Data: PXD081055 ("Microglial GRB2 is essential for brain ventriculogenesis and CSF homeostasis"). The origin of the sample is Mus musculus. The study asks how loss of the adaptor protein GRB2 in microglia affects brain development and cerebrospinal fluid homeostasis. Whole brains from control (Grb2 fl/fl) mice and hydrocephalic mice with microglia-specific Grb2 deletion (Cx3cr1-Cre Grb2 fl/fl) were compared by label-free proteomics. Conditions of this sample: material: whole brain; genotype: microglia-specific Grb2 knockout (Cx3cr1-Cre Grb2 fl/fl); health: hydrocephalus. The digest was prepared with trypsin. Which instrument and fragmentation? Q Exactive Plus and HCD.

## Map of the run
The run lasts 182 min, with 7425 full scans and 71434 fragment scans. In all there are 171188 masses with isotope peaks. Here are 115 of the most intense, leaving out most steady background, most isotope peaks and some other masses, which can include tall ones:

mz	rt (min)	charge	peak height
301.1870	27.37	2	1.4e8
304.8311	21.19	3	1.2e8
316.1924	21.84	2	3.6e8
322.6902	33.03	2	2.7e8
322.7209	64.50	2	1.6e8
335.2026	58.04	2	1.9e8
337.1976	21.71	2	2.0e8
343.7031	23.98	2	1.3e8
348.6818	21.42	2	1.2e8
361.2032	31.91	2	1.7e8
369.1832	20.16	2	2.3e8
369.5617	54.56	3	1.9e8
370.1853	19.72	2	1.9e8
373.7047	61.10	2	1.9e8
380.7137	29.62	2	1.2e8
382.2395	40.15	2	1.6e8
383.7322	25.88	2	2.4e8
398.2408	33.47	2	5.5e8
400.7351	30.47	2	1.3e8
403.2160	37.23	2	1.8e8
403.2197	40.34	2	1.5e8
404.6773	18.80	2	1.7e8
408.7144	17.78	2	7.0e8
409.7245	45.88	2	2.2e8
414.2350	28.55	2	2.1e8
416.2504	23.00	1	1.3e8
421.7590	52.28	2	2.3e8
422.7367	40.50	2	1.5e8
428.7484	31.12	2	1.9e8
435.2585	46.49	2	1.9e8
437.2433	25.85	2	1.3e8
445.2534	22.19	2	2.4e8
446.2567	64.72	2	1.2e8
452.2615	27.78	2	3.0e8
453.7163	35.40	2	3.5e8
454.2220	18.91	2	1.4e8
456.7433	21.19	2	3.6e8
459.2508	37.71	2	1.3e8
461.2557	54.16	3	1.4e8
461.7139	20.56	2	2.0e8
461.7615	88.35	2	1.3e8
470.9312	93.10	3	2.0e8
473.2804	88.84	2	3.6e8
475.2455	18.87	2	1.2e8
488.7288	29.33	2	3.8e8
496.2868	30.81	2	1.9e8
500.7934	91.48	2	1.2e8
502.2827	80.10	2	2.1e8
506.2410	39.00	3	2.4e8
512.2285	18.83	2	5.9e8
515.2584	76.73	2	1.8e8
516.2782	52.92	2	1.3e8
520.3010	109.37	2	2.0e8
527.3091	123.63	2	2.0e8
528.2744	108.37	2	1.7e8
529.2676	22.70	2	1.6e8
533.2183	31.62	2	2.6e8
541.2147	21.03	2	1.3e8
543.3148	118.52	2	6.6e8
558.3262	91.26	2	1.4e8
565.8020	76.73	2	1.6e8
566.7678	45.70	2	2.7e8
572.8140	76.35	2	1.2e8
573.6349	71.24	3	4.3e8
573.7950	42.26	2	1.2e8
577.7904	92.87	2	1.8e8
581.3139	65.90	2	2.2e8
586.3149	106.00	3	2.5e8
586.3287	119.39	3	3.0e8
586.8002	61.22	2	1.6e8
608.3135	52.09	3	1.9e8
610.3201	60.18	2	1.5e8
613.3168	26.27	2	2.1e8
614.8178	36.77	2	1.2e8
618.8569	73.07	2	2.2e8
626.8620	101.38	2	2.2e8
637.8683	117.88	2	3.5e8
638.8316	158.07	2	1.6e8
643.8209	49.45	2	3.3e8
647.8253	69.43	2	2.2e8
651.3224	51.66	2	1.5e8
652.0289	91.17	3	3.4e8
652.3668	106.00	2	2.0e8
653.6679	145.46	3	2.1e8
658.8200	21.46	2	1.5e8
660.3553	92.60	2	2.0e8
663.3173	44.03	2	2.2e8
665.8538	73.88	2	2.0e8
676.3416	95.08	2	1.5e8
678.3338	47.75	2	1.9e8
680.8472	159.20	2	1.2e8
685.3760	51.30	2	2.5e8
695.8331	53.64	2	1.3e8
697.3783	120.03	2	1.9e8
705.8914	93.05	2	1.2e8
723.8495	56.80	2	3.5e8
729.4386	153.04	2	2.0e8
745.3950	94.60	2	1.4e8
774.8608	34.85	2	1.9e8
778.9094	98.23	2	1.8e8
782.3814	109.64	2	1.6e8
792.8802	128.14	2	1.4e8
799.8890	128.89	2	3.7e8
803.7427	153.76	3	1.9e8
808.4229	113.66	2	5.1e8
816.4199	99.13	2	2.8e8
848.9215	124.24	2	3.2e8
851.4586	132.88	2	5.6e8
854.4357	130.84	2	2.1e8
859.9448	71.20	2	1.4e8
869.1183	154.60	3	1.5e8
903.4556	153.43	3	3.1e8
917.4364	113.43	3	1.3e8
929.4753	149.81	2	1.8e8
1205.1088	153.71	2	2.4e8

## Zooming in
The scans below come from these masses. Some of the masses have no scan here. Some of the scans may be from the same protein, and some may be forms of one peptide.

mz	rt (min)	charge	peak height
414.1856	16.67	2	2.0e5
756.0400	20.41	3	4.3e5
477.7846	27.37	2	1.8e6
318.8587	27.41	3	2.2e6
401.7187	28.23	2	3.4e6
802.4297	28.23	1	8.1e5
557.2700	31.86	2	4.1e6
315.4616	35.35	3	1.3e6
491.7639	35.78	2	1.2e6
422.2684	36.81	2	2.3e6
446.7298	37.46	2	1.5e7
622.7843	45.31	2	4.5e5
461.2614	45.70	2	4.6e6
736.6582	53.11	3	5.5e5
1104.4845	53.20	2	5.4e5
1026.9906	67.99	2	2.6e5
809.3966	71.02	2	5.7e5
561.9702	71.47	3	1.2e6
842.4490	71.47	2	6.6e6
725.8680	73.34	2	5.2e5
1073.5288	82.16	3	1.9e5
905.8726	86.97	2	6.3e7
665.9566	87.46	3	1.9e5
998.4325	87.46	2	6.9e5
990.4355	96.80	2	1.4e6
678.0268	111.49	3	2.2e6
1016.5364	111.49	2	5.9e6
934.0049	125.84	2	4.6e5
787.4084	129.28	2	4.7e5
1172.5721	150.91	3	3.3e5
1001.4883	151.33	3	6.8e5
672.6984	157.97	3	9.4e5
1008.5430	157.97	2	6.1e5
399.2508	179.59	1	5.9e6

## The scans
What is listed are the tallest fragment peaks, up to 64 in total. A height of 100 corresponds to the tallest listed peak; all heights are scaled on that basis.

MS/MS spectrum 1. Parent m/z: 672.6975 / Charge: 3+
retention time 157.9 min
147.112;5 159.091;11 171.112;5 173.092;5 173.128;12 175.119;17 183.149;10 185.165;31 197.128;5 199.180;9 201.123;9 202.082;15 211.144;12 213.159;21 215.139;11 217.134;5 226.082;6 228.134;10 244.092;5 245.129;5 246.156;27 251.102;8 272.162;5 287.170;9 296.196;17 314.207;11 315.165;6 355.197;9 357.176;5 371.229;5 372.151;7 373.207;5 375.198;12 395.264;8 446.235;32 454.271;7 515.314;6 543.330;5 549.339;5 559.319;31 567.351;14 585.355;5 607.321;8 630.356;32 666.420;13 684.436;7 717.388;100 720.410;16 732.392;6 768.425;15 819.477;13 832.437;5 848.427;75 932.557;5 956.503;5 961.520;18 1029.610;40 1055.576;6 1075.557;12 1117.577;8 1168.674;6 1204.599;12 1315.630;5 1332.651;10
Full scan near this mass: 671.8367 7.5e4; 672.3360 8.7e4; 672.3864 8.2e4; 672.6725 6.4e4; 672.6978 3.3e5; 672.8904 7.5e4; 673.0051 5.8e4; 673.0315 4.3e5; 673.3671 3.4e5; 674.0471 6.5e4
What each peak is: 175.12 y(1); 246.16 y(2); 375.20 y(3); 446.24 y(4); 559.32 y(5); 630.36 y(6); 717.39 y(7); 848.43 y(8); 961.52 y(9); 1075.56 y(10); 1204.60 y(11); 1332.65 y(12); 213.16 b(2); 314.21 b(3); 585.36 b(6); 1055.58 b(10); 1315.63 y(12)-NH3; 296.20 b(3)-H2O; 395.26 b(4)-H2O; 567.35 b(6)-H2O; 666.42 b(7)-H2O; 185.17 a(2); 171.11 internal AV; 173.09 internal TA; 173.13 internal TV-CO; 197.13 internal LT-H2O; 201.12 internal TV; 215.14 internal LT; 226.08 internal EN-H2O; 228.13 internal VQ; 244.09 internal EN; 272.16 internal VTA; 357.18 internal VQE; 371.23 internal VTAV; 372.15 internal QEN; 373.21 internal TVTA
ID: VLTVTAVQENLMSALAEAR
How sure: high, 99%
Likely also present: SGGLPLVLSMLTR, charge 2, m/z 672.39; its peaks: 202.08 b(3); 315.17 b(4); 607.32 y(5); 720.41 y(6); 819.48 y(7); 932.56 y(8); 1029.61 y(9)

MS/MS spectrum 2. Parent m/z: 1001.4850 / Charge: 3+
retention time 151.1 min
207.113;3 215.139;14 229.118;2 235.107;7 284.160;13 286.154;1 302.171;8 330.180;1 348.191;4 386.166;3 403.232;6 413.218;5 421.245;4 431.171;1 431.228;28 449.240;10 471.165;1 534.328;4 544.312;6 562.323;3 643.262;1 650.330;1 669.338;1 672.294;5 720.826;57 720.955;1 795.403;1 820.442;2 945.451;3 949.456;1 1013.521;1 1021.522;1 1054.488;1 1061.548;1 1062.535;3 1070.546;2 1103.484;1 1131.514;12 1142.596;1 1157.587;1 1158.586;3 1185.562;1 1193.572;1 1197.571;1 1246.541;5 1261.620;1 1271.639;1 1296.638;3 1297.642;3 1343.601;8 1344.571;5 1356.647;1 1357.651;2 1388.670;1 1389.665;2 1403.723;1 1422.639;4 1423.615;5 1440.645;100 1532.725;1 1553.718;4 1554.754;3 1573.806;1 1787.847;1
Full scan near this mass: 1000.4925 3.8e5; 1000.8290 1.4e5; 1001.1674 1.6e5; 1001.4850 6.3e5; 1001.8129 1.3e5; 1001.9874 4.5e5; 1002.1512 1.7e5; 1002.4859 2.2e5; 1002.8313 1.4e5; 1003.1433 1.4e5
What each peak is: 669.34 y(5); 945.45 y(7); 1131.51 y(9); 1246.54 y(10); 1343.60 y(11); 672.29 y(11)++; 1440.65 y(12); 720.83 y(12)++; 1553.72 y(13); 1787.85 y(15); 1185.56 y(20)++; 1422.64 y(12)-H2O; 1423.62 y(12)-NH3; 207.11 internal SF-CO; 215.14 internal TI; 235.11 internal SF; 284.16 internal TIS-H2O; 302.17 internal TIS; 330.18 internal ISF-H2O; 348.19 internal ISF; 449.24 internal TISF
ID: LSRFEN(-17.03)DRTISFIPPDGEFELMSYR
How sure: very low, 35%

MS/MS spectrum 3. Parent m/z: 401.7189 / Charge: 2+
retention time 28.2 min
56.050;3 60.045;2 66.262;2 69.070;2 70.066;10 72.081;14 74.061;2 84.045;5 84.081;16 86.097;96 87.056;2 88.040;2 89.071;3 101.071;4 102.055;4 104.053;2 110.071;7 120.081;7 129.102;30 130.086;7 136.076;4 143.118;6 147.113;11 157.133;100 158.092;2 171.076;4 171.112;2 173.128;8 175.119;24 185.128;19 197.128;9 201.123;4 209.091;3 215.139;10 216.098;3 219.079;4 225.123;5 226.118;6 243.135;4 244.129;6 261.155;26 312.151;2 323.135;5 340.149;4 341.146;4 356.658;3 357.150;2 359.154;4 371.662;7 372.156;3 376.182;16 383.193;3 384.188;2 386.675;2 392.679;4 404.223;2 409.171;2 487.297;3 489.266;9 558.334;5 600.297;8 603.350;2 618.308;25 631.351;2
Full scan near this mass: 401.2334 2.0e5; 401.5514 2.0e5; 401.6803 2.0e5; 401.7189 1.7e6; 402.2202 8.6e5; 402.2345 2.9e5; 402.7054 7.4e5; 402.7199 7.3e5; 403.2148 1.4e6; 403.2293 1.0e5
What each peak is: 147.11 y(1); 261.16 y(2); 376.18 y(3); 489.27 y(4); 618.31 y(5); 185.13 b(2); 129.10 y(1)-H2O; 130.09 y(1)-NH3; 244.13 y(2)-NH3; 359.15 y(3)-NH3; 600.30 y(5)-H2O; 157.13 a(2); 215.14 internal IE-CO; 225.12 internal IE-H2O; 243.14 internal IE; 84.05 imm E-H2O; 84.08 imm K-NH3; 86.10 imm L/I; 87.06 imm N; 88.04 imm D; 102.06 imm E
ID: AIEIDNK
How sure: high, 99%

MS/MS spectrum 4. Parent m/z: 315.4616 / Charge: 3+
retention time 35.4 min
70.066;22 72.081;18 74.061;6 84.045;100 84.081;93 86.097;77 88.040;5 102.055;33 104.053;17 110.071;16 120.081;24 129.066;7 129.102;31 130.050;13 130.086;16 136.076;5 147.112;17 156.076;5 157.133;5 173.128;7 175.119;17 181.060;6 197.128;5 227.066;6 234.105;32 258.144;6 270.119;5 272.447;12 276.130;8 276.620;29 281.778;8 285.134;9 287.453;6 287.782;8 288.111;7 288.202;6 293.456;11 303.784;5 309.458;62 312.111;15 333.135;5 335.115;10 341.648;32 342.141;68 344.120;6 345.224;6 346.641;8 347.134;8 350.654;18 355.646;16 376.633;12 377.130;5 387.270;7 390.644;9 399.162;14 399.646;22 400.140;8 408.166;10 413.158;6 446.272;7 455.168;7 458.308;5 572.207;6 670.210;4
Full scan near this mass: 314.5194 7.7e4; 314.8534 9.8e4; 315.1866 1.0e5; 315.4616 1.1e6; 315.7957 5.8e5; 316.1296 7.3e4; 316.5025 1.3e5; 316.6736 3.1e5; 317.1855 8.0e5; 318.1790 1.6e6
What each peak is: 147.11 y(1); 74.06 y(1)++; 572.21 y(6); 344.12 y(7)++; 408.17 y(8)++; 272.45 y(8)+++; 258.14 b(2); 670.21 b(6); 129.10 y(1)-H2O; 130.09 y(1)-NH3; 335.12 y(7)-H2O++; 399.16 y(8)-H2O++; 102.06 a(1); 309.46 precursor-H2O+++; 84.05 imm E-H2O; 84.08 imm K-NH3; 88.04 imm D
ID: EKDSDGAGK plus a potassium ion in place of a proton (+37.956 Da), site not determined
How sure: low, 50%

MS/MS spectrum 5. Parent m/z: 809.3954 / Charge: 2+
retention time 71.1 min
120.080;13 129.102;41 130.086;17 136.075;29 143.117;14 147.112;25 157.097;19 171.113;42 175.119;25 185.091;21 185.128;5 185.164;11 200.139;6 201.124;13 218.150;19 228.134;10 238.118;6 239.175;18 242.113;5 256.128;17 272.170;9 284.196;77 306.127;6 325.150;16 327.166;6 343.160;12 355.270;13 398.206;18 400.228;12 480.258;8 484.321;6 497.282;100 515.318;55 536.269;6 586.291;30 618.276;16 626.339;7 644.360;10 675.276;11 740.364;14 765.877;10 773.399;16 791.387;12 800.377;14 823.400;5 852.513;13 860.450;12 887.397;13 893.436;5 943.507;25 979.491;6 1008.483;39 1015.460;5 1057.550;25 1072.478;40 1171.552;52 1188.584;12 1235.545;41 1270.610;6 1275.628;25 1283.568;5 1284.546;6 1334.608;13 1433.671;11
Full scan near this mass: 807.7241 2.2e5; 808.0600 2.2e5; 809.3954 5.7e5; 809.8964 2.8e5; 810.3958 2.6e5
What each peak is: 147.11 y(1); 218.15 y(2); 515.32 y(5); 644.36 y(6); 773.40 y(7); 943.51 y(9); 1057.55 y(10); 1188.58 y(11); 1275.63 y(12); 765.88 y(15)++; 185.09 b(2); 242.11 b(3); 343.16 b(4); 675.28 b(7); 129.10 y(1)-H2O; 130.09 y(1)-NH3; 200.14 y(2)-H2O; 201.12 y(2)-NH3; 586.29 y(11)-NH3++; 325.15 b(4)-H2O; 157.10 a(2); 238.12 internal PGT-H2O; 256.13 internal PGT
ID: SPGTSMNGLEEPSIAK
How sure: high, 99%
Likely also present: VALVYGQM(+15.99)NEPPGAR, charge 2, m/z 809.41; its peaks: 171.11 b(2); 175.12 y(1); 284.20 b(3); 400.23 y(4); 497.28 y(5); 740.36 y(7); 887.40 y(8); 1015.46 y(9); 1072.48 y(10); 1235.55 y(11); 1334.61 y(12)

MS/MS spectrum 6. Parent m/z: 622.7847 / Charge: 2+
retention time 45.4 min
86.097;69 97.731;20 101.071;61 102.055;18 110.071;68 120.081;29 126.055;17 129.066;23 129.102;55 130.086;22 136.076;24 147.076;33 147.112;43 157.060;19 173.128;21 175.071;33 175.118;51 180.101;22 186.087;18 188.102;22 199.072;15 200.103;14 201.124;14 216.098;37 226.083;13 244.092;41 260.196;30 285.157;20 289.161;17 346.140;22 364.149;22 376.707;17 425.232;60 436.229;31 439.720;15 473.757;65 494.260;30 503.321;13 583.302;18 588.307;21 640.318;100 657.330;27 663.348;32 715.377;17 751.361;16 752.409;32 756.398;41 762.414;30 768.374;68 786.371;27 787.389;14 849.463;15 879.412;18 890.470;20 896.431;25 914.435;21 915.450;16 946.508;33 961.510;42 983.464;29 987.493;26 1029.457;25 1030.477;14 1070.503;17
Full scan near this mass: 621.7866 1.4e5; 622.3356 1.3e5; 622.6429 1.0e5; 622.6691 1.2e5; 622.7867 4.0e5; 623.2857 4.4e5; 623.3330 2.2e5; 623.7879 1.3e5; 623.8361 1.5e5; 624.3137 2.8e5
What each peak is: 175.12 y(1); 289.16 y(2); 436.23 y(3); 583.30 y(4); 640.32 y(5); 768.37 y(6); 896.43 y(7); 983.46 y(8); 1070.50 y(9); 175.07 b(2); 751.36 y(6)-NH3; 879.41 y(7)-NH3; 157.06 b(2)-H2O; 244.09 b(3)-H2O; 147.08 a(2); 101.07 imm Q; 120.08 imm F
ID: SSSSQQGFFNR
How sure: high, 99%
Likely also present: VGQAQVC(+57.02)GSVLK, charge 2, m/z 623.34; its peaks: 147.11 y(1); 260.20 y(2); 285.16 b(3); 503.32 y(5); 663.35 y(6); 762.41 y(7); 890.47 y(8); 961.51 y(9)

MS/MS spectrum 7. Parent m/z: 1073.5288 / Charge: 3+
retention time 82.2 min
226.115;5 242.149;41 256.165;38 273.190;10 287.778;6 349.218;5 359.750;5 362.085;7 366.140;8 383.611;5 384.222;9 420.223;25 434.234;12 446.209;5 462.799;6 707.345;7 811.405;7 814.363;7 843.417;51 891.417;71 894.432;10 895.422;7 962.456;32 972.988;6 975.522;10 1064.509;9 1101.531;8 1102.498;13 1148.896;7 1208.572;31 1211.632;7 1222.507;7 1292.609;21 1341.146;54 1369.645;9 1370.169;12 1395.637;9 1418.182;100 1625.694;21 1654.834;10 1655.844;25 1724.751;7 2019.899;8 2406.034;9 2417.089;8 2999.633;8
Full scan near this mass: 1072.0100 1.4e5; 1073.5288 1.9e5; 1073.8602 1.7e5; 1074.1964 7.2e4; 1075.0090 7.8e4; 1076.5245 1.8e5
What each peak is: 434.23 y(4); 707.35 y(7); 891.42 y(9); 446.21 y(9)++; 962.46 y(10); 1395.64 y(14); 1625.69 y(16); 1724.75 y(17); 2019.90 y(20); 1208.57 y(24)++; 1292.61 y(26)++; 1341.15 y(27)++; 1369.65 y(28)++; 1418.18 y(29)++; 256.17 b(3); 384.22 b(4); 242.15 internal LQ; 420.22 internal PGPPA
ID: AALQPGPPAPVTVTGHVTESSC(+57.02)VAPSGTDATSR
How sure: fairly high, 90%

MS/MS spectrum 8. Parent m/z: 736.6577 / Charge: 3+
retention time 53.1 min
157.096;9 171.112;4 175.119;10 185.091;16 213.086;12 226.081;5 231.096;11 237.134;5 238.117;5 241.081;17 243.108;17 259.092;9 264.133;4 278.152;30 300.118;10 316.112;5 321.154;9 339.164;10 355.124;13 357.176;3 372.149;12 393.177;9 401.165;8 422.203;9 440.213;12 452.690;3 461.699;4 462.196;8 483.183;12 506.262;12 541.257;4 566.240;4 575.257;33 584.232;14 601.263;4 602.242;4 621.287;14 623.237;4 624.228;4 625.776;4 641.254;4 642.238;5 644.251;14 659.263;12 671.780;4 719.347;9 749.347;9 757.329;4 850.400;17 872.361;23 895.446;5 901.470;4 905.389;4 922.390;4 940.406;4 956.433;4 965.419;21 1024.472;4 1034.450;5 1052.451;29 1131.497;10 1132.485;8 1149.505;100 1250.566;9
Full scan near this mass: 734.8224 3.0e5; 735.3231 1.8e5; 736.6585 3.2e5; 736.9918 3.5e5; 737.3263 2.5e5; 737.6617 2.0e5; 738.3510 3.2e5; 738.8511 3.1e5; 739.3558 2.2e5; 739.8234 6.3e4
What each peak is: 278.15 y(2); 393.18 y(3); 506.26 y(4); 621.29 y(5); 749.35 y(6); 850.40 y(7); 965.42 y(8); 1052.45 y(9); 1149.51 y(10); 575.26 y(10)++; 1250.57 y(11); 625.78 y(11)++; 259.09 b(2); 602.24 b(5); 659.26 b(6); 1034.45 y(9)-H2O; 1131.50 y(10)-H2O; 1132.49 y(10)-NH3; 241.08 b(2)-H2O; 355.12 b(3)-H2O; 483.18 b(4)-H2O; 584.23 b(5)-H2O; 641.25 b(6)-H2O; 642.24 b(6)-NH3; 940.41 b(9)-H2O; 231.10 a(2); 157.10 internal PS-CO; 185.09 internal PS; 243.11 internal NQ; 300.12 internal PSD; 357.18 internal QDL; 372.15 internal ENQ; 401.17 internal TPSD; 644.25 internal PSDTQD
ID: EENQTGPTTTPSDTQDLDMK
How sure: high, 99%

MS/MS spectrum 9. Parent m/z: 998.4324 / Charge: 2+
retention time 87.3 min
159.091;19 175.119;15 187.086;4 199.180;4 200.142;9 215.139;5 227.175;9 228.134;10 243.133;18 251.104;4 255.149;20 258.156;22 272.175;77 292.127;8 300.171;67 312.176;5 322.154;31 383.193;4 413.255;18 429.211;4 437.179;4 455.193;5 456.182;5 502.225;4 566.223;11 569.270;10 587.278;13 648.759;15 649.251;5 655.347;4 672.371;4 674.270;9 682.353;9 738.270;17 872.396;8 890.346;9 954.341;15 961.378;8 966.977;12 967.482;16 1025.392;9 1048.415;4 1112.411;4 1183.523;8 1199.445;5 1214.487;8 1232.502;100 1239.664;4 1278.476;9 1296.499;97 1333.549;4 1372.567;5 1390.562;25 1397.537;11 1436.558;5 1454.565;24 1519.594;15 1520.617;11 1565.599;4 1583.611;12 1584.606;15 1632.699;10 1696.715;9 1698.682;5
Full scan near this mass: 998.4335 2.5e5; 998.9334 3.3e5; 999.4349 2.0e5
What each peak is: 175.12 y(1); 322.15 y(2); 437.18 y(3); 566.22 y(4); 738.27 y(6); 954.34 y(8); 1025.39 y(9); 1112.41 y(10); 1199.45 y(11); 1296.50 y(12); 648.76 y(12)++; 1397.54 y(13); 1454.57 y(14); 1583.61 y(15); 300.17 b(2); 413.26 b(3); 258.16 y(2)-CH4SO; 502.23 y(4)-CH4SO; 674.27 y(6)-CH4SO; 890.35 y(8)-CH4SO; 961.38 y(9)-CH4SO; 1048.42 y(10)-CH4SO; 1232.50 y(12)-CH4SO; 1278.48 y(12)-H2O; 1333.55 y(13)-CH4SO; 1390.56 y(14)-CH4SO; 1436.56 y(14)-H2O; 1565.60 y(15)-H2O; 1632.70 y(16)-CH4SO; 682.35 b(6)-H2O; 272.18 a(2); 199.18 internal LL-CO; 215.14 internal LE-CO; 227.18 internal LL; 243.13 internal LE; 159.09 imm W; 1584.61 y(15) iso1
ID: WLLEGTPSSASEGDEDM(+15.99)R
How sure: high, 99%

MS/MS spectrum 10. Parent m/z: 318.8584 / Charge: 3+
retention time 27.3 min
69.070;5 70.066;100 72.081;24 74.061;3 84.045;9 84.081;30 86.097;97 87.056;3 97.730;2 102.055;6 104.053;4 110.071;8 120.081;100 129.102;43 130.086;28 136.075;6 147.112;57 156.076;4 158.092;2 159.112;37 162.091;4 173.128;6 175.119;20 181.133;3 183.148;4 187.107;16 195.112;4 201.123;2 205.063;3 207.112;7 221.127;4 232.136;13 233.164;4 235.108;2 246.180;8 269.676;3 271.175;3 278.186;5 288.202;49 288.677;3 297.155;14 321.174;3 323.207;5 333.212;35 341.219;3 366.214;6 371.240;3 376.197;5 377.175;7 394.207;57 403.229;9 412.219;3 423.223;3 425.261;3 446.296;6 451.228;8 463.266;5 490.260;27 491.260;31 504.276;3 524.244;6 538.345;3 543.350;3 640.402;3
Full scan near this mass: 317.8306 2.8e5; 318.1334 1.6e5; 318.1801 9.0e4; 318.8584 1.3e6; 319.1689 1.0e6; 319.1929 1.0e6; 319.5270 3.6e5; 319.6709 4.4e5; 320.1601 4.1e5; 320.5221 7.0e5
What each peak is: 147.11 y(1); 74.06 y(1)++; 246.18 y(2); 333.21 y(3); 446.30 y(4); 543.35 y(5); 640.40 y(6); 412.22 b(4); 129.10 y(1)-H2O; 130.09 y(1)-NH3; 297.16 b(3)-H2O; 394.21 b(4)-H2O; 491.26 b(5)-H2O; 102.06 a(1); 159.11 internal SV-CO; 173.13 internal IS-CO; 187.11 internal SV; 195.11 internal PP; 201.12 internal IS; 323.21 internal KPP; 70.07 imm P; 72.08 imm V; 84.05 imm E-H2O; 84.08 imm K-NH3; 86.10 imm L/I
ID: EGKPPISVK
How sure: high, 99%

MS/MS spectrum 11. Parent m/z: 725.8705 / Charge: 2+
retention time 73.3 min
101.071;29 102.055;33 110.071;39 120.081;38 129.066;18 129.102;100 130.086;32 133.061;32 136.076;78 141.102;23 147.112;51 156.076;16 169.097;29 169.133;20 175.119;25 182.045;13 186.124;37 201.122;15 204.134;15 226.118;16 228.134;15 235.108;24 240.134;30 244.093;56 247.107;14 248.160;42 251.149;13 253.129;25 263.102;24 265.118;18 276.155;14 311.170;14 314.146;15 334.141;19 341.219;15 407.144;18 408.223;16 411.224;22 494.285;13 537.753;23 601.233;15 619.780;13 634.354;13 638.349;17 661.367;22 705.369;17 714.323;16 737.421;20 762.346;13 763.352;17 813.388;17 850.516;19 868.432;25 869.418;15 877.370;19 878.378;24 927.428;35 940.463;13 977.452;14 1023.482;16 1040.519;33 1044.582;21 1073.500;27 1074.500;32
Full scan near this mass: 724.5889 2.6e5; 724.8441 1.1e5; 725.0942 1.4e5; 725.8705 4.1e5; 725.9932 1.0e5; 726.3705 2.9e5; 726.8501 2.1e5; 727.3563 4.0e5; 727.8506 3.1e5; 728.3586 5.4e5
What each peak is: 147.11 y(1); 248.16 y(2); 411.22 y(3); 638.35 y(5); 737.42 y(6); 494.29 y(8)++; 1044.58 y(9); 244.09 b(2); 601.23 b(5); 714.32 b(6); 813.39 b(7); 927.43 b(8); 1040.52 b(9); 129.10 y(1)-H2O; 130.09 y(1)-NH3; 1023.48 b(9)-NH3; 101.07 imm Q; 110.07 imm H; 136.08 imm Y
ID: DQYGHLVNIYTK
How sure: high, 99%

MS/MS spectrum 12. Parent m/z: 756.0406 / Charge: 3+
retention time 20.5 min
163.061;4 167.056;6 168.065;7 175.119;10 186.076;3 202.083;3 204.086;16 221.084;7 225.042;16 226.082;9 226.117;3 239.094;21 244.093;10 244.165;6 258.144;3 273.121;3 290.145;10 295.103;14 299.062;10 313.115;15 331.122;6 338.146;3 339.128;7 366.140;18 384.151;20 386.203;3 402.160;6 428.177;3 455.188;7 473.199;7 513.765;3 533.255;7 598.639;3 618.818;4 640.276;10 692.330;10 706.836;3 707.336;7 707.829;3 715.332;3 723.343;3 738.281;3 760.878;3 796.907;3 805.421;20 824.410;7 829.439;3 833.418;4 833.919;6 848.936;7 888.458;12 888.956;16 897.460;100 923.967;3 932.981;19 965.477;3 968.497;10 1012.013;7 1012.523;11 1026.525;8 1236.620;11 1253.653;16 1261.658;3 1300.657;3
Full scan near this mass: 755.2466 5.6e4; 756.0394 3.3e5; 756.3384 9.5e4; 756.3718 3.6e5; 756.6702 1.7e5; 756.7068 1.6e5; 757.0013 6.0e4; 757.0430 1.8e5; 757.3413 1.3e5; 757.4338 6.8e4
What each peak is: 533.26 y(4); 829.44 y(7); 805.42 y(15)++; 848.94 y(16)++; 897.46 y(17)++; 932.98 y(18)++; 968.50 y(19)++; 1012.01 y(20)++; 244.09 b(2); 331.12 b(3); 402.16 b(4); 473.20 b(5); 258.14 y(2)-NH3; 386.20 y(3)-H2O; 796.91 y(15)-NH3++; 888.46 y(17)-H2O++; 888.96 y(17)-NH3++; 923.97 y(18)-H2O++; 226.08 b(2)-H2O; 313.12 b(3)-H2O; 384.15 b(4)-H2O; 455.19 b(5)-H2O; 202.08 internal NS; 226.12 internal PQ; 273.12 internal NSA; 1012.52 y(20)++ iso1
ID: ENSAAPSPGRPQSASPAKEEQK
How sure: fairly high, 90%

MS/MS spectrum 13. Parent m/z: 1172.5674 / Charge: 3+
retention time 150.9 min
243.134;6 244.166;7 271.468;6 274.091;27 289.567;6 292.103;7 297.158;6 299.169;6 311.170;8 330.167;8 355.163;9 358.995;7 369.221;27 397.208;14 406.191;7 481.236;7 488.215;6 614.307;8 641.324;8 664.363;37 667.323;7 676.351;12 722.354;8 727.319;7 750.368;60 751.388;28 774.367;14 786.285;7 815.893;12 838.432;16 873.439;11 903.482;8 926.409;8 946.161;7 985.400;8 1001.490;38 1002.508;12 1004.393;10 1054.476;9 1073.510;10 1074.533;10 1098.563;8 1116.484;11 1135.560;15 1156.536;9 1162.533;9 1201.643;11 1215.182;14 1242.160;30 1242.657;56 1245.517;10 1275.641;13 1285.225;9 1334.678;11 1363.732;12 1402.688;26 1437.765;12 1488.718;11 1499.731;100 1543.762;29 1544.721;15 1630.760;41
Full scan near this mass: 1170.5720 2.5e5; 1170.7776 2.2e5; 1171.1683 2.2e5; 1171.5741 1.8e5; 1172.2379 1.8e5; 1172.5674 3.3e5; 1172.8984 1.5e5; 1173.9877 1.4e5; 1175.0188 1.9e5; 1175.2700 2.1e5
What each peak is: 397.21 y(3); 664.36 y(6); 751.39 y(7); 838.43 y(8); 1001.49 y(9); 1402.69 y(14); 1499.73 y(15); 750.37 y(15)++; 1116.48 b(10); 1245.52 b(11); 786.29 b(7)-NH3
ID: LDDQSEDEALELEGPLIM(+15.99)PGSGSIYSSPGLYSK at M+2
How sure: fairly high, 85%

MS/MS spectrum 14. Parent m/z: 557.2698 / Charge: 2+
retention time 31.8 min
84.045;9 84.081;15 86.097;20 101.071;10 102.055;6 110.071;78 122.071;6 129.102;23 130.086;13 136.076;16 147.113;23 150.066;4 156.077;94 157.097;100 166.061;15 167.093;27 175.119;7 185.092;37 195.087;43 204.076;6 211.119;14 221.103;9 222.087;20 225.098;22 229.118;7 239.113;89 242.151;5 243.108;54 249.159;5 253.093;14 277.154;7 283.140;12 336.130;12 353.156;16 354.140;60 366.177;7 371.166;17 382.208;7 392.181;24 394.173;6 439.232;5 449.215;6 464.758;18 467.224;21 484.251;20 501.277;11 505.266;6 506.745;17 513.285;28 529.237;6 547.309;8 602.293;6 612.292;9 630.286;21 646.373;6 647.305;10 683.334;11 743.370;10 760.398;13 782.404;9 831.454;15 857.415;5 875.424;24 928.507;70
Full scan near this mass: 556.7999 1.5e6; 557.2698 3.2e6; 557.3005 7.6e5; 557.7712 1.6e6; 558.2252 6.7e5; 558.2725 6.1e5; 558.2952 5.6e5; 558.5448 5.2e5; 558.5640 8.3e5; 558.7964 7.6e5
What each peak is: 175.12 y(1); 513.29 y(5); 743.37 y(7); 243.11 b(3); 371.17 b(4); 225.10 b(3)-H2O; 353.16 b(4)-H2O; 354.14 b(4)-NH3; 84.05 imm E-H2O; 101.07 imm Q; 102.06 imm E
ID: GQGQETSGPPR
How sure: fairly high, 85%
Likely also present: SPPGQVTEAVK, charge 2, m/z 556.80; its peaks: 147.11 y(1); 185.09 b(2); 467.22 b(5); 547.31 y(5); 646.37 y(6); 831.45 y(8); 928.51 y(9)

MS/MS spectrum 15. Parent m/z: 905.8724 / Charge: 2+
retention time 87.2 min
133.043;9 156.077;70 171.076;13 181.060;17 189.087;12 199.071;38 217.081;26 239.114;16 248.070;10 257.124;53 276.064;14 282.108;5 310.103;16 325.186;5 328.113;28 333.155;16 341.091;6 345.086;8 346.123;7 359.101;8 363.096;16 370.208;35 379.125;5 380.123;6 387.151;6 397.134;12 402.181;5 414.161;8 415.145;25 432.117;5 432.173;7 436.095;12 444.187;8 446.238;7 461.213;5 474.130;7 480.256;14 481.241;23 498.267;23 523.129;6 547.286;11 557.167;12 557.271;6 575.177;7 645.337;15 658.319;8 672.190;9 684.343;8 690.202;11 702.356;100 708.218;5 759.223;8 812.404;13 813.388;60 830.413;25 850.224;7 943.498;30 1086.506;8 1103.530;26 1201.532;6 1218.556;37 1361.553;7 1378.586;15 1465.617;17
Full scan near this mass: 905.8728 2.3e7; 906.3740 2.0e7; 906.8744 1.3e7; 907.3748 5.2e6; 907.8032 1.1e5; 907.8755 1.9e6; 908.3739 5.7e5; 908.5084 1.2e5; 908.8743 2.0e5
What each peak is: none
ID: not identified

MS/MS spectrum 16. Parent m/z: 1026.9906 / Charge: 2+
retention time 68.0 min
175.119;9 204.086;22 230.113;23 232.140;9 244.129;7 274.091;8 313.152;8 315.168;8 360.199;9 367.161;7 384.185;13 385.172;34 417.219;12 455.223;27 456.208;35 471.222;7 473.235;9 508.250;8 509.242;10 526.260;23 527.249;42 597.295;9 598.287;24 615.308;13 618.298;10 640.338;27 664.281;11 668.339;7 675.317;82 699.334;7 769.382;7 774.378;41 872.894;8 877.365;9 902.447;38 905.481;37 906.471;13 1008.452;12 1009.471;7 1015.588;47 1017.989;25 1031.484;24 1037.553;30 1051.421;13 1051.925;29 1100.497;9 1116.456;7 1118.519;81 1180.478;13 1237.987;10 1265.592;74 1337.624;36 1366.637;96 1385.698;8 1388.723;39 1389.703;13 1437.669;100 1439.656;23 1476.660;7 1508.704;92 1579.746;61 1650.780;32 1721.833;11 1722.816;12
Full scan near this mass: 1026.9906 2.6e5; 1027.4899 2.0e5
What each peak is: none
ID: not identified
Some peaks fit a peptide that may have been co-isolated: QTTAAAAATFSEQVGGGSGGAGR, charge 2, m/z 1026.49; its peaks: 175.12 y(1); 230.11 b(2); 232.14 y(2); 360.20 y(4); 417.22 y(5); 473.24 b(5); 615.31 b(7); 618.30 y(8); 675.32 y(9); 902.45 y(11); 1031.48 y(12); 1118.52 y(13); 1265.59 y(14); 1366.64 y(15); 1437.67 y(16); 1508.70 y(17); 1579.75 y(18); 1650.78 y(19)

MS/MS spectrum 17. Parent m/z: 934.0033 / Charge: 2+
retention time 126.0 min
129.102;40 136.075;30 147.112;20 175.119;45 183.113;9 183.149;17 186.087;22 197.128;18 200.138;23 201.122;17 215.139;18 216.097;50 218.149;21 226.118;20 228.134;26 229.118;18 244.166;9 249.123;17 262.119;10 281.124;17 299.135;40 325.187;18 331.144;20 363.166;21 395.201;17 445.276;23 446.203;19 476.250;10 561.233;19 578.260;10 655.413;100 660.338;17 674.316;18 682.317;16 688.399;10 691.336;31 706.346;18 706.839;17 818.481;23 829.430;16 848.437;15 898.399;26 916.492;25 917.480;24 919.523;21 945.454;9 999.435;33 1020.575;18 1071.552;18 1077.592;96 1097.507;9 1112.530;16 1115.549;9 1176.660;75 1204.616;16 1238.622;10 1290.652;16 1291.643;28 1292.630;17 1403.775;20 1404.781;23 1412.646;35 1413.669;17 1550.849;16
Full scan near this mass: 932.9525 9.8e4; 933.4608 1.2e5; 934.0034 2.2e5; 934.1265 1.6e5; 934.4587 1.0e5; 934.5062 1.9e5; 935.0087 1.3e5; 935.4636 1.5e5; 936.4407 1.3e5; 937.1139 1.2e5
What each peak is: 147.11 y(1); 218.15 y(2); 445.28 y(4); 655.41 y(6); 818.48 y(7); 919.52 y(8); 1020.58 y(9); 1077.59 y(10); 1176.66 y(11); 1403.78 y(13); 1550.85 y(14); 216.10 b(2); 578.26 b(5); 691.34 b(6); 129.10 y(1)-H2O; 200.14 y(2)-H2O; 201.12 y(2)-NH3; 299.14 b(3)-H2O; 446.20 b(4)-H2O; 561.23 b(5)-NH3; 674.32 b(6)-NH3; 829.43 b(8)-H2O; 1291.64 b(12)-H2O; 1292.63 b(12)-NH3; 228.13 internal NI; 249.12 internal TF; 262.12 internal FN; 325.19 internal PIN; 363.17 internal TFN; 476.25 internal TFNI; 136.08 imm Y; 1404.78 y(13) iso1
ID: NTTFNIVGTTYPINLAK
How sure: high, 99%

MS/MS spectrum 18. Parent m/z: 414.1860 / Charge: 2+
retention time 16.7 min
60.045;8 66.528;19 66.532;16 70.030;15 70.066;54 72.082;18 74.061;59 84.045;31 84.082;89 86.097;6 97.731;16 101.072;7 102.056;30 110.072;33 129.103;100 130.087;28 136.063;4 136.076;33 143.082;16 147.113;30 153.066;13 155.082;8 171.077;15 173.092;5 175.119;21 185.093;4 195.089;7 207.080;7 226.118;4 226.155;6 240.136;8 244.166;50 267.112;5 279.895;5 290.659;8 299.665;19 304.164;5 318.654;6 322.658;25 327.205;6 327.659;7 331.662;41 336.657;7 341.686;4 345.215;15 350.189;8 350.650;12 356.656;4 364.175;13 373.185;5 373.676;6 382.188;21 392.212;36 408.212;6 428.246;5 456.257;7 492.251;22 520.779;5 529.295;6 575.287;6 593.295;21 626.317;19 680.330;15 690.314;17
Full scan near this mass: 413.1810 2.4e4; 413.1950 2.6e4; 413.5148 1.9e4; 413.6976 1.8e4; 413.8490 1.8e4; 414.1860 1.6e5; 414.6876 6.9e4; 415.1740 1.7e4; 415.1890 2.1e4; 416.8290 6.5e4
What each peak is: 147.11 y(1); 244.17 y(2); 345.22 y(3); 492.25 y(4); 593.30 y(5); 680.33 y(6); 129.10 y(1)-H2O; 130.09 y(1)-NH3; 226.16 y(2)-H2O; 327.21 y(3)-H2O; 529.30 y(5)-CH4SO; 575.29 y(5)-H2O; 331.66 y(6)-H2O++; 171.08 b(2)-CH4SO; 207.08 a(2); 382.19 precursor-CH4SO++; 60.05 imm S; 70.07 imm P; 74.06 imm T; 84.08 imm K-NH3
ID: M(+15.99)STM(+15.99)TPK
How sure: high, 99%

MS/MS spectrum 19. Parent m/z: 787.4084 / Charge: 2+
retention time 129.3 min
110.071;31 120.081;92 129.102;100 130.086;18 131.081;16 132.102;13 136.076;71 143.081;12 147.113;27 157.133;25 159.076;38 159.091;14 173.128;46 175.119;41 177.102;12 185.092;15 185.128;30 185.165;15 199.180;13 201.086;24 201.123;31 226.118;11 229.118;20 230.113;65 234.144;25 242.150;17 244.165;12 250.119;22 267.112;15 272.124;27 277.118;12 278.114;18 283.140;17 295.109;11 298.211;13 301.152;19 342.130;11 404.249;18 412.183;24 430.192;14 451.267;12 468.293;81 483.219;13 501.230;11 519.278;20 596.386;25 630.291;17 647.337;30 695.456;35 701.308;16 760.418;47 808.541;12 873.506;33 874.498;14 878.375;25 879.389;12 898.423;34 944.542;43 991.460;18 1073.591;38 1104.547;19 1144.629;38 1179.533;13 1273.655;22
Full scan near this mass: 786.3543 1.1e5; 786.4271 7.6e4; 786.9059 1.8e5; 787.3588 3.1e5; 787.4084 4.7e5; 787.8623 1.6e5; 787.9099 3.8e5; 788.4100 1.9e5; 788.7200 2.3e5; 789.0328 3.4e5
What each peak is: 147.11 y(1); 234.14 y(2); 404.25 y(4); 519.28 y(5); 647.34 y(6); 760.42 y(7); 873.51 y(8); 944.54 y(9); 1073.59 y(10); 1144.63 y(11); 1273.66 y(12); 159.08 b(2); 230.11 b(3); 301.15 b(4); 430.19 b(5); 501.23 b(6); 701.31 b(8); 129.10 y(1)-H2O; 130.09 y(1)-NH3; 283.14 b(4)-H2O; 412.18 b(5)-H2O; 483.22 b(6)-H2O; 131.08 a(2); 272.12 internal AAE; 298.21 internal AIL
ID: SAAAEAEAILQDAVSK
How sure: high, 99%

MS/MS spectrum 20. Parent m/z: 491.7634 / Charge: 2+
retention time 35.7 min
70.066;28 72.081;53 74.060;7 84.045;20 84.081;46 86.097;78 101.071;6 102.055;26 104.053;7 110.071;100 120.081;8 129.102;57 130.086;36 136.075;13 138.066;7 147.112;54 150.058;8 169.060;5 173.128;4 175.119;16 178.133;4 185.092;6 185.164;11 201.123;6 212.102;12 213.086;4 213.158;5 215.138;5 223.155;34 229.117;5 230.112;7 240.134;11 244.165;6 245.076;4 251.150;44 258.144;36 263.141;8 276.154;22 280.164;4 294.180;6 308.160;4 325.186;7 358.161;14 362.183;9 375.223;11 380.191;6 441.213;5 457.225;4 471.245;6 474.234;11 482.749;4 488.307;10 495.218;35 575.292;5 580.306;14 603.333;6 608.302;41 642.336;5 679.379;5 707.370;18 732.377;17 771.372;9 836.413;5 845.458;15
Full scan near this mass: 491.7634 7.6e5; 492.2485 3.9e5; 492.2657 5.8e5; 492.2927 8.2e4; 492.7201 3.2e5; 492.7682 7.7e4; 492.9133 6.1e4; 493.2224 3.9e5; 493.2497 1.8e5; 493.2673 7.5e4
What each peak is: 147.11 y(1); 276.15 y(2); 375.22 y(3); 488.31 y(4); 603.33 y(5); 732.38 y(6); 845.46 y(7); 251.15 b(2); 380.19 b(3); 495.22 b(4); 608.30 b(5); 707.37 b(6); 836.41 b(7); 129.10 y(1)-H2O; 130.09 y(1)-NH3; 258.14 y(2)-H2O; 362.18 b(3)-H2O; 223.16 a(2); 580.31 a(5); 679.38 a(6); 185.16 internal IV-CO; 201.12 internal DI-CO; 213.16 internal IV; 229.12 internal DI; 245.08 internal ED; 358.16 internal LED; 457.23 internal EDIV; 471.25 internal LEDI; 72.08 imm V; 84.05 imm E-H2O; 84.08 imm K-NH3; 86.10 imm L/I; 102.06 imm E; 110.07 imm H
ID: HLEDIVEK
How sure: high, 99%

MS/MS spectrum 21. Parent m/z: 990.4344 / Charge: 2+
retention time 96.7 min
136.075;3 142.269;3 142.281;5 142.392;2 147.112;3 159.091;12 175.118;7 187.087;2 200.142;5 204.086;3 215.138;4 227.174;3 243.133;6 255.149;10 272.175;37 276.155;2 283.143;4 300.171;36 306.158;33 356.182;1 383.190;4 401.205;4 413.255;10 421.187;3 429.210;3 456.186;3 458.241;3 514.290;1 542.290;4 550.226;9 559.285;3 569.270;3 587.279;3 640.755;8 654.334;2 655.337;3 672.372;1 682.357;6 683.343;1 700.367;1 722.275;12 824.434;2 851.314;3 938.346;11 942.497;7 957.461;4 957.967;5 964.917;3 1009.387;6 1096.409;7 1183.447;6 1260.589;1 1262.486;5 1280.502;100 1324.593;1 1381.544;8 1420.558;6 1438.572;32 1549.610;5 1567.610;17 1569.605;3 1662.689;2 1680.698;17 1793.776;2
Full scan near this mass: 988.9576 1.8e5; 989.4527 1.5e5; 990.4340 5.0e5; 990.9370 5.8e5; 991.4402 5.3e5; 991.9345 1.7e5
Relative to scan 9, the neutral mass is about 16.00 Da lighter. Shared peaks include that scan's b(2), b(3) and y(1). Shifted by that mass: scan 9's y(2) to 306.16, y(3) to 421.19, y(4) to 550.23, y(6) to 722.28, y(8) to 938.35.
What each peak is: 175.12 y(1); 306.16 y(2); 421.19 y(3); 550.23 y(4); 722.28 y(6); 851.31 y(7); 938.35 y(8); 1009.39 y(9); 1096.41 y(10); 1183.45 y(11); 1280.50 y(12); 640.76 y(12)++; 1381.54 y(13); 1438.57 y(14); 1567.61 y(15); 1680.70 y(16); 1793.78 y(17); 300.17 b(2); 413.26 b(3); 542.29 b(4); 700.37 b(6); 1262.49 y(12)-H2O; 1420.56 y(14)-H2O; 1549.61 y(15)-H2O; 1662.69 y(16)-H2O; 682.36 b(6)-H2O; 272.18 a(2); 672.37 a(6); 215.14 internal LE-CO; 227.17 internal LL; 243.13 internal LE; 401.21 internal LEGT; 159.09 imm W
ID: WLLEGTPSSASEGDEDMR
How sure: high, 99%

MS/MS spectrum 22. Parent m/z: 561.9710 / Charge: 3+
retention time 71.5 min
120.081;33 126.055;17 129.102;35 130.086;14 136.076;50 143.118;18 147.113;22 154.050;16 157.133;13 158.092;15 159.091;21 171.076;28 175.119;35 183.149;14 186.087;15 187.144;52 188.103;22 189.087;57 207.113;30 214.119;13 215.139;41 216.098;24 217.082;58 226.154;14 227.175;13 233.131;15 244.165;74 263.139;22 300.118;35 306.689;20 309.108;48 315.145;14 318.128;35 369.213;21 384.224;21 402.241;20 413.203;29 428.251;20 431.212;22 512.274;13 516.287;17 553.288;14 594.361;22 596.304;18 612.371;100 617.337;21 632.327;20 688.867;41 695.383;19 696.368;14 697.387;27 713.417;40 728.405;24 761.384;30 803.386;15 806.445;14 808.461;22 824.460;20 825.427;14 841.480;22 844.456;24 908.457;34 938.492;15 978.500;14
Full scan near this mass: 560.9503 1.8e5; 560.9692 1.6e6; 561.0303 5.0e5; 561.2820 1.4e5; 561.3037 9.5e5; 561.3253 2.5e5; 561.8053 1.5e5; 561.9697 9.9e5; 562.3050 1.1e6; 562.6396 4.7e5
What each peak is: 147.11 y(1); 244.17 y(2); 612.37 y(6); 306.69 y(6)++; 713.42 y(7); 841.48 y(8); 217.08 b(2); 318.13 b(3); 431.21 b(4); 129.10 y(1)-H2O; 130.09 y(1)-NH3; 226.15 y(2)-H2O; 384.22 y(4)-H2O; 594.36 y(6)-H2O; 300.12 b(3)-H2O; 413.20 b(4)-H2O; 512.27 b(5)-H2O; 189.09 a(2); 369.21 internal TPLG; 428.25 internal TLVN
ID: SETLVNAQQTPLGTPK
How sure: high, 99%

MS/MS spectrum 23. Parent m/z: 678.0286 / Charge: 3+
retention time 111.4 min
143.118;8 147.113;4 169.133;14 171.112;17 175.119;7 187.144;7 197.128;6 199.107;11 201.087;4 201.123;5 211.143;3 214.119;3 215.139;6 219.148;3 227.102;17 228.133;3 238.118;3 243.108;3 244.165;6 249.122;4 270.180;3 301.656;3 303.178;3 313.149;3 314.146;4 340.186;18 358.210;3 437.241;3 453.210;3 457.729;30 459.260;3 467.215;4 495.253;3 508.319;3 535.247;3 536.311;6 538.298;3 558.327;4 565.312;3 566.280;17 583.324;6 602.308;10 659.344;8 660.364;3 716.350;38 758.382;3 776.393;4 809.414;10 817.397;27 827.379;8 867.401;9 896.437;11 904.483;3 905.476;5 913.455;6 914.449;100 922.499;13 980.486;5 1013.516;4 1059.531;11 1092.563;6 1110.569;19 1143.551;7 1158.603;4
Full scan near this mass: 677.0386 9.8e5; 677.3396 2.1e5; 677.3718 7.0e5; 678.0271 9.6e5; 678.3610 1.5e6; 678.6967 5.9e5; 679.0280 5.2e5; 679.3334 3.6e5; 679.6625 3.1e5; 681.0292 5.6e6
What each peak is: 175.12 y(1); 303.18 y(3); 602.31 y(6); 301.66 y(6)++; 716.35 y(8); 817.40 y(9); 914.45 y(10); 457.73 y(10)++; 1013.52 y(11); 1110.57 y(12); 171.11 b(2); 270.18 b(3); 583.32 b(7); 809.41 b(9); 922.50 b(10); 896.44 y(10)-H2O; 1092.56 y(12)-H2O; 495.25 b(6)-NH3; 565.31 b(7)-H2O; 904.48 b(10)-H2O; 905.48 b(10)-NH3; 143.12 a(2); 169.13 internal PV-CO; 197.13 internal PV; 199.11 internal PT; 211.14 internal LP; 214.12 internal VN; 227.10 internal PE; 243.11 internal NGA; 313.15 internal PTGG; 314.15 internal NGAA; 340.19 internal PEL; 437.24 internal PELP; 536.31 internal PELPV
ID: GIVNGAAPELPVPTGGPMAGAR
How sure: high, 99%

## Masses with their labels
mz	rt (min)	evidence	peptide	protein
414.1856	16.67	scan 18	M(+15.99)STM(+15.99)TPK	Tmed2
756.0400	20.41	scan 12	ENSAAPSPGRPQSASPAKEEQK	Palm
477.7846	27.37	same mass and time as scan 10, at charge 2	EGKPPISVK	Ap1m1
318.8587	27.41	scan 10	EGKPPISVK	Ap1m1
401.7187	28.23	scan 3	AIEIDNK	Tomm70
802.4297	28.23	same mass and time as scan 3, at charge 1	AIEIDNK	Tomm70
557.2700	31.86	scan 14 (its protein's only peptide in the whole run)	GQGQETSGPPR	B4galt7 (rests on one peptide)
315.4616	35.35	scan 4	EKDSDGAGK with a potassium ion in place of a proton (+37.956 Da) (unlocalised) (uncertain)	Mical3, if the peptide is right
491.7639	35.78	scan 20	HLEDIVEK	Rrbp1
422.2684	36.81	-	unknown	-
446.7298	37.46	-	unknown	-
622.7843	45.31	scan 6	SSSSQQGFFNR	Fam241b
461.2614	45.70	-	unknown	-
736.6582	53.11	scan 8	EENQTGPTTTPSDTQDLDMK	Palm
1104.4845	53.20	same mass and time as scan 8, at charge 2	EENQTGPTTTPSDTQDLDMK	Palm
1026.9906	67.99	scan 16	unknown	-
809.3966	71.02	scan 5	SPGTSMNGLEEPSIAK	Mical3
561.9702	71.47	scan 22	SETLVNAQQTPLGTPK	Palm
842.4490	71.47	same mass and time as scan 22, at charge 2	SETLVNAQQTPLGTPK	Palm
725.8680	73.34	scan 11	DQYGHLVNIYTK	Hip1r
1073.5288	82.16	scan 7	AALQPGPPAPVTVTGHVTESSC(+57.02)VAPSGTDATSR	Cntnap4
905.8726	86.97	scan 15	unknown	-
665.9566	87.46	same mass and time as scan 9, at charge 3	WLLEGTPSSASEGDEDM(+15.99)R	Palm
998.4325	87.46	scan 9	WLLEGTPSSASEGDEDM(+15.99)R	Palm
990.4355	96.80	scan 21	WLLEGTPSSASEGDEDMR	Palm
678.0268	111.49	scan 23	GIVNGAAPELPVPTGGPMAGAR	Atp6v1b2
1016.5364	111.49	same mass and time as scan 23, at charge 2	GIVNGAAPELPVPTGGPMAGAR	Atp6v1b2
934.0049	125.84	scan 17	NTTFNIVGTTYPINLAK	Gabra3
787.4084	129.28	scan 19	SAAAEAEAILQDAVSK	Hip1r
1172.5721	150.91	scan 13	LDDQSEDEALELEGPLIM(+15.99)PGSGSIYSSPGLYSK at M+2	Fermt2
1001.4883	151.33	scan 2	LSRFEN(-17.03)DRTISFIPPDGEFELMSYR (only a guess)	Ap1m1, if the peptide is right
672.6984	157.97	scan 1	VLTVTAVQENLMSALAEAR	Gart
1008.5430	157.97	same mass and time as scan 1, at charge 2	VLTVTAVQENLMSALAEAR	Gart
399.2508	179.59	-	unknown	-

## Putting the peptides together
- Scans 8, 9, 12, 21 and 22: 4 peptides of Paralemmin-1 (Palm, Q9Z0P4). These scans cover residues 54-71, 110-147 and 354-373 of its 383 residues.
- Scans 11 and 19: 2 peptides of Huntingtin-interacting protein 1-related protein (Hip1r, Q9JKY5). These scans cover residues 124-135 and 626-641 of its 1068 residues.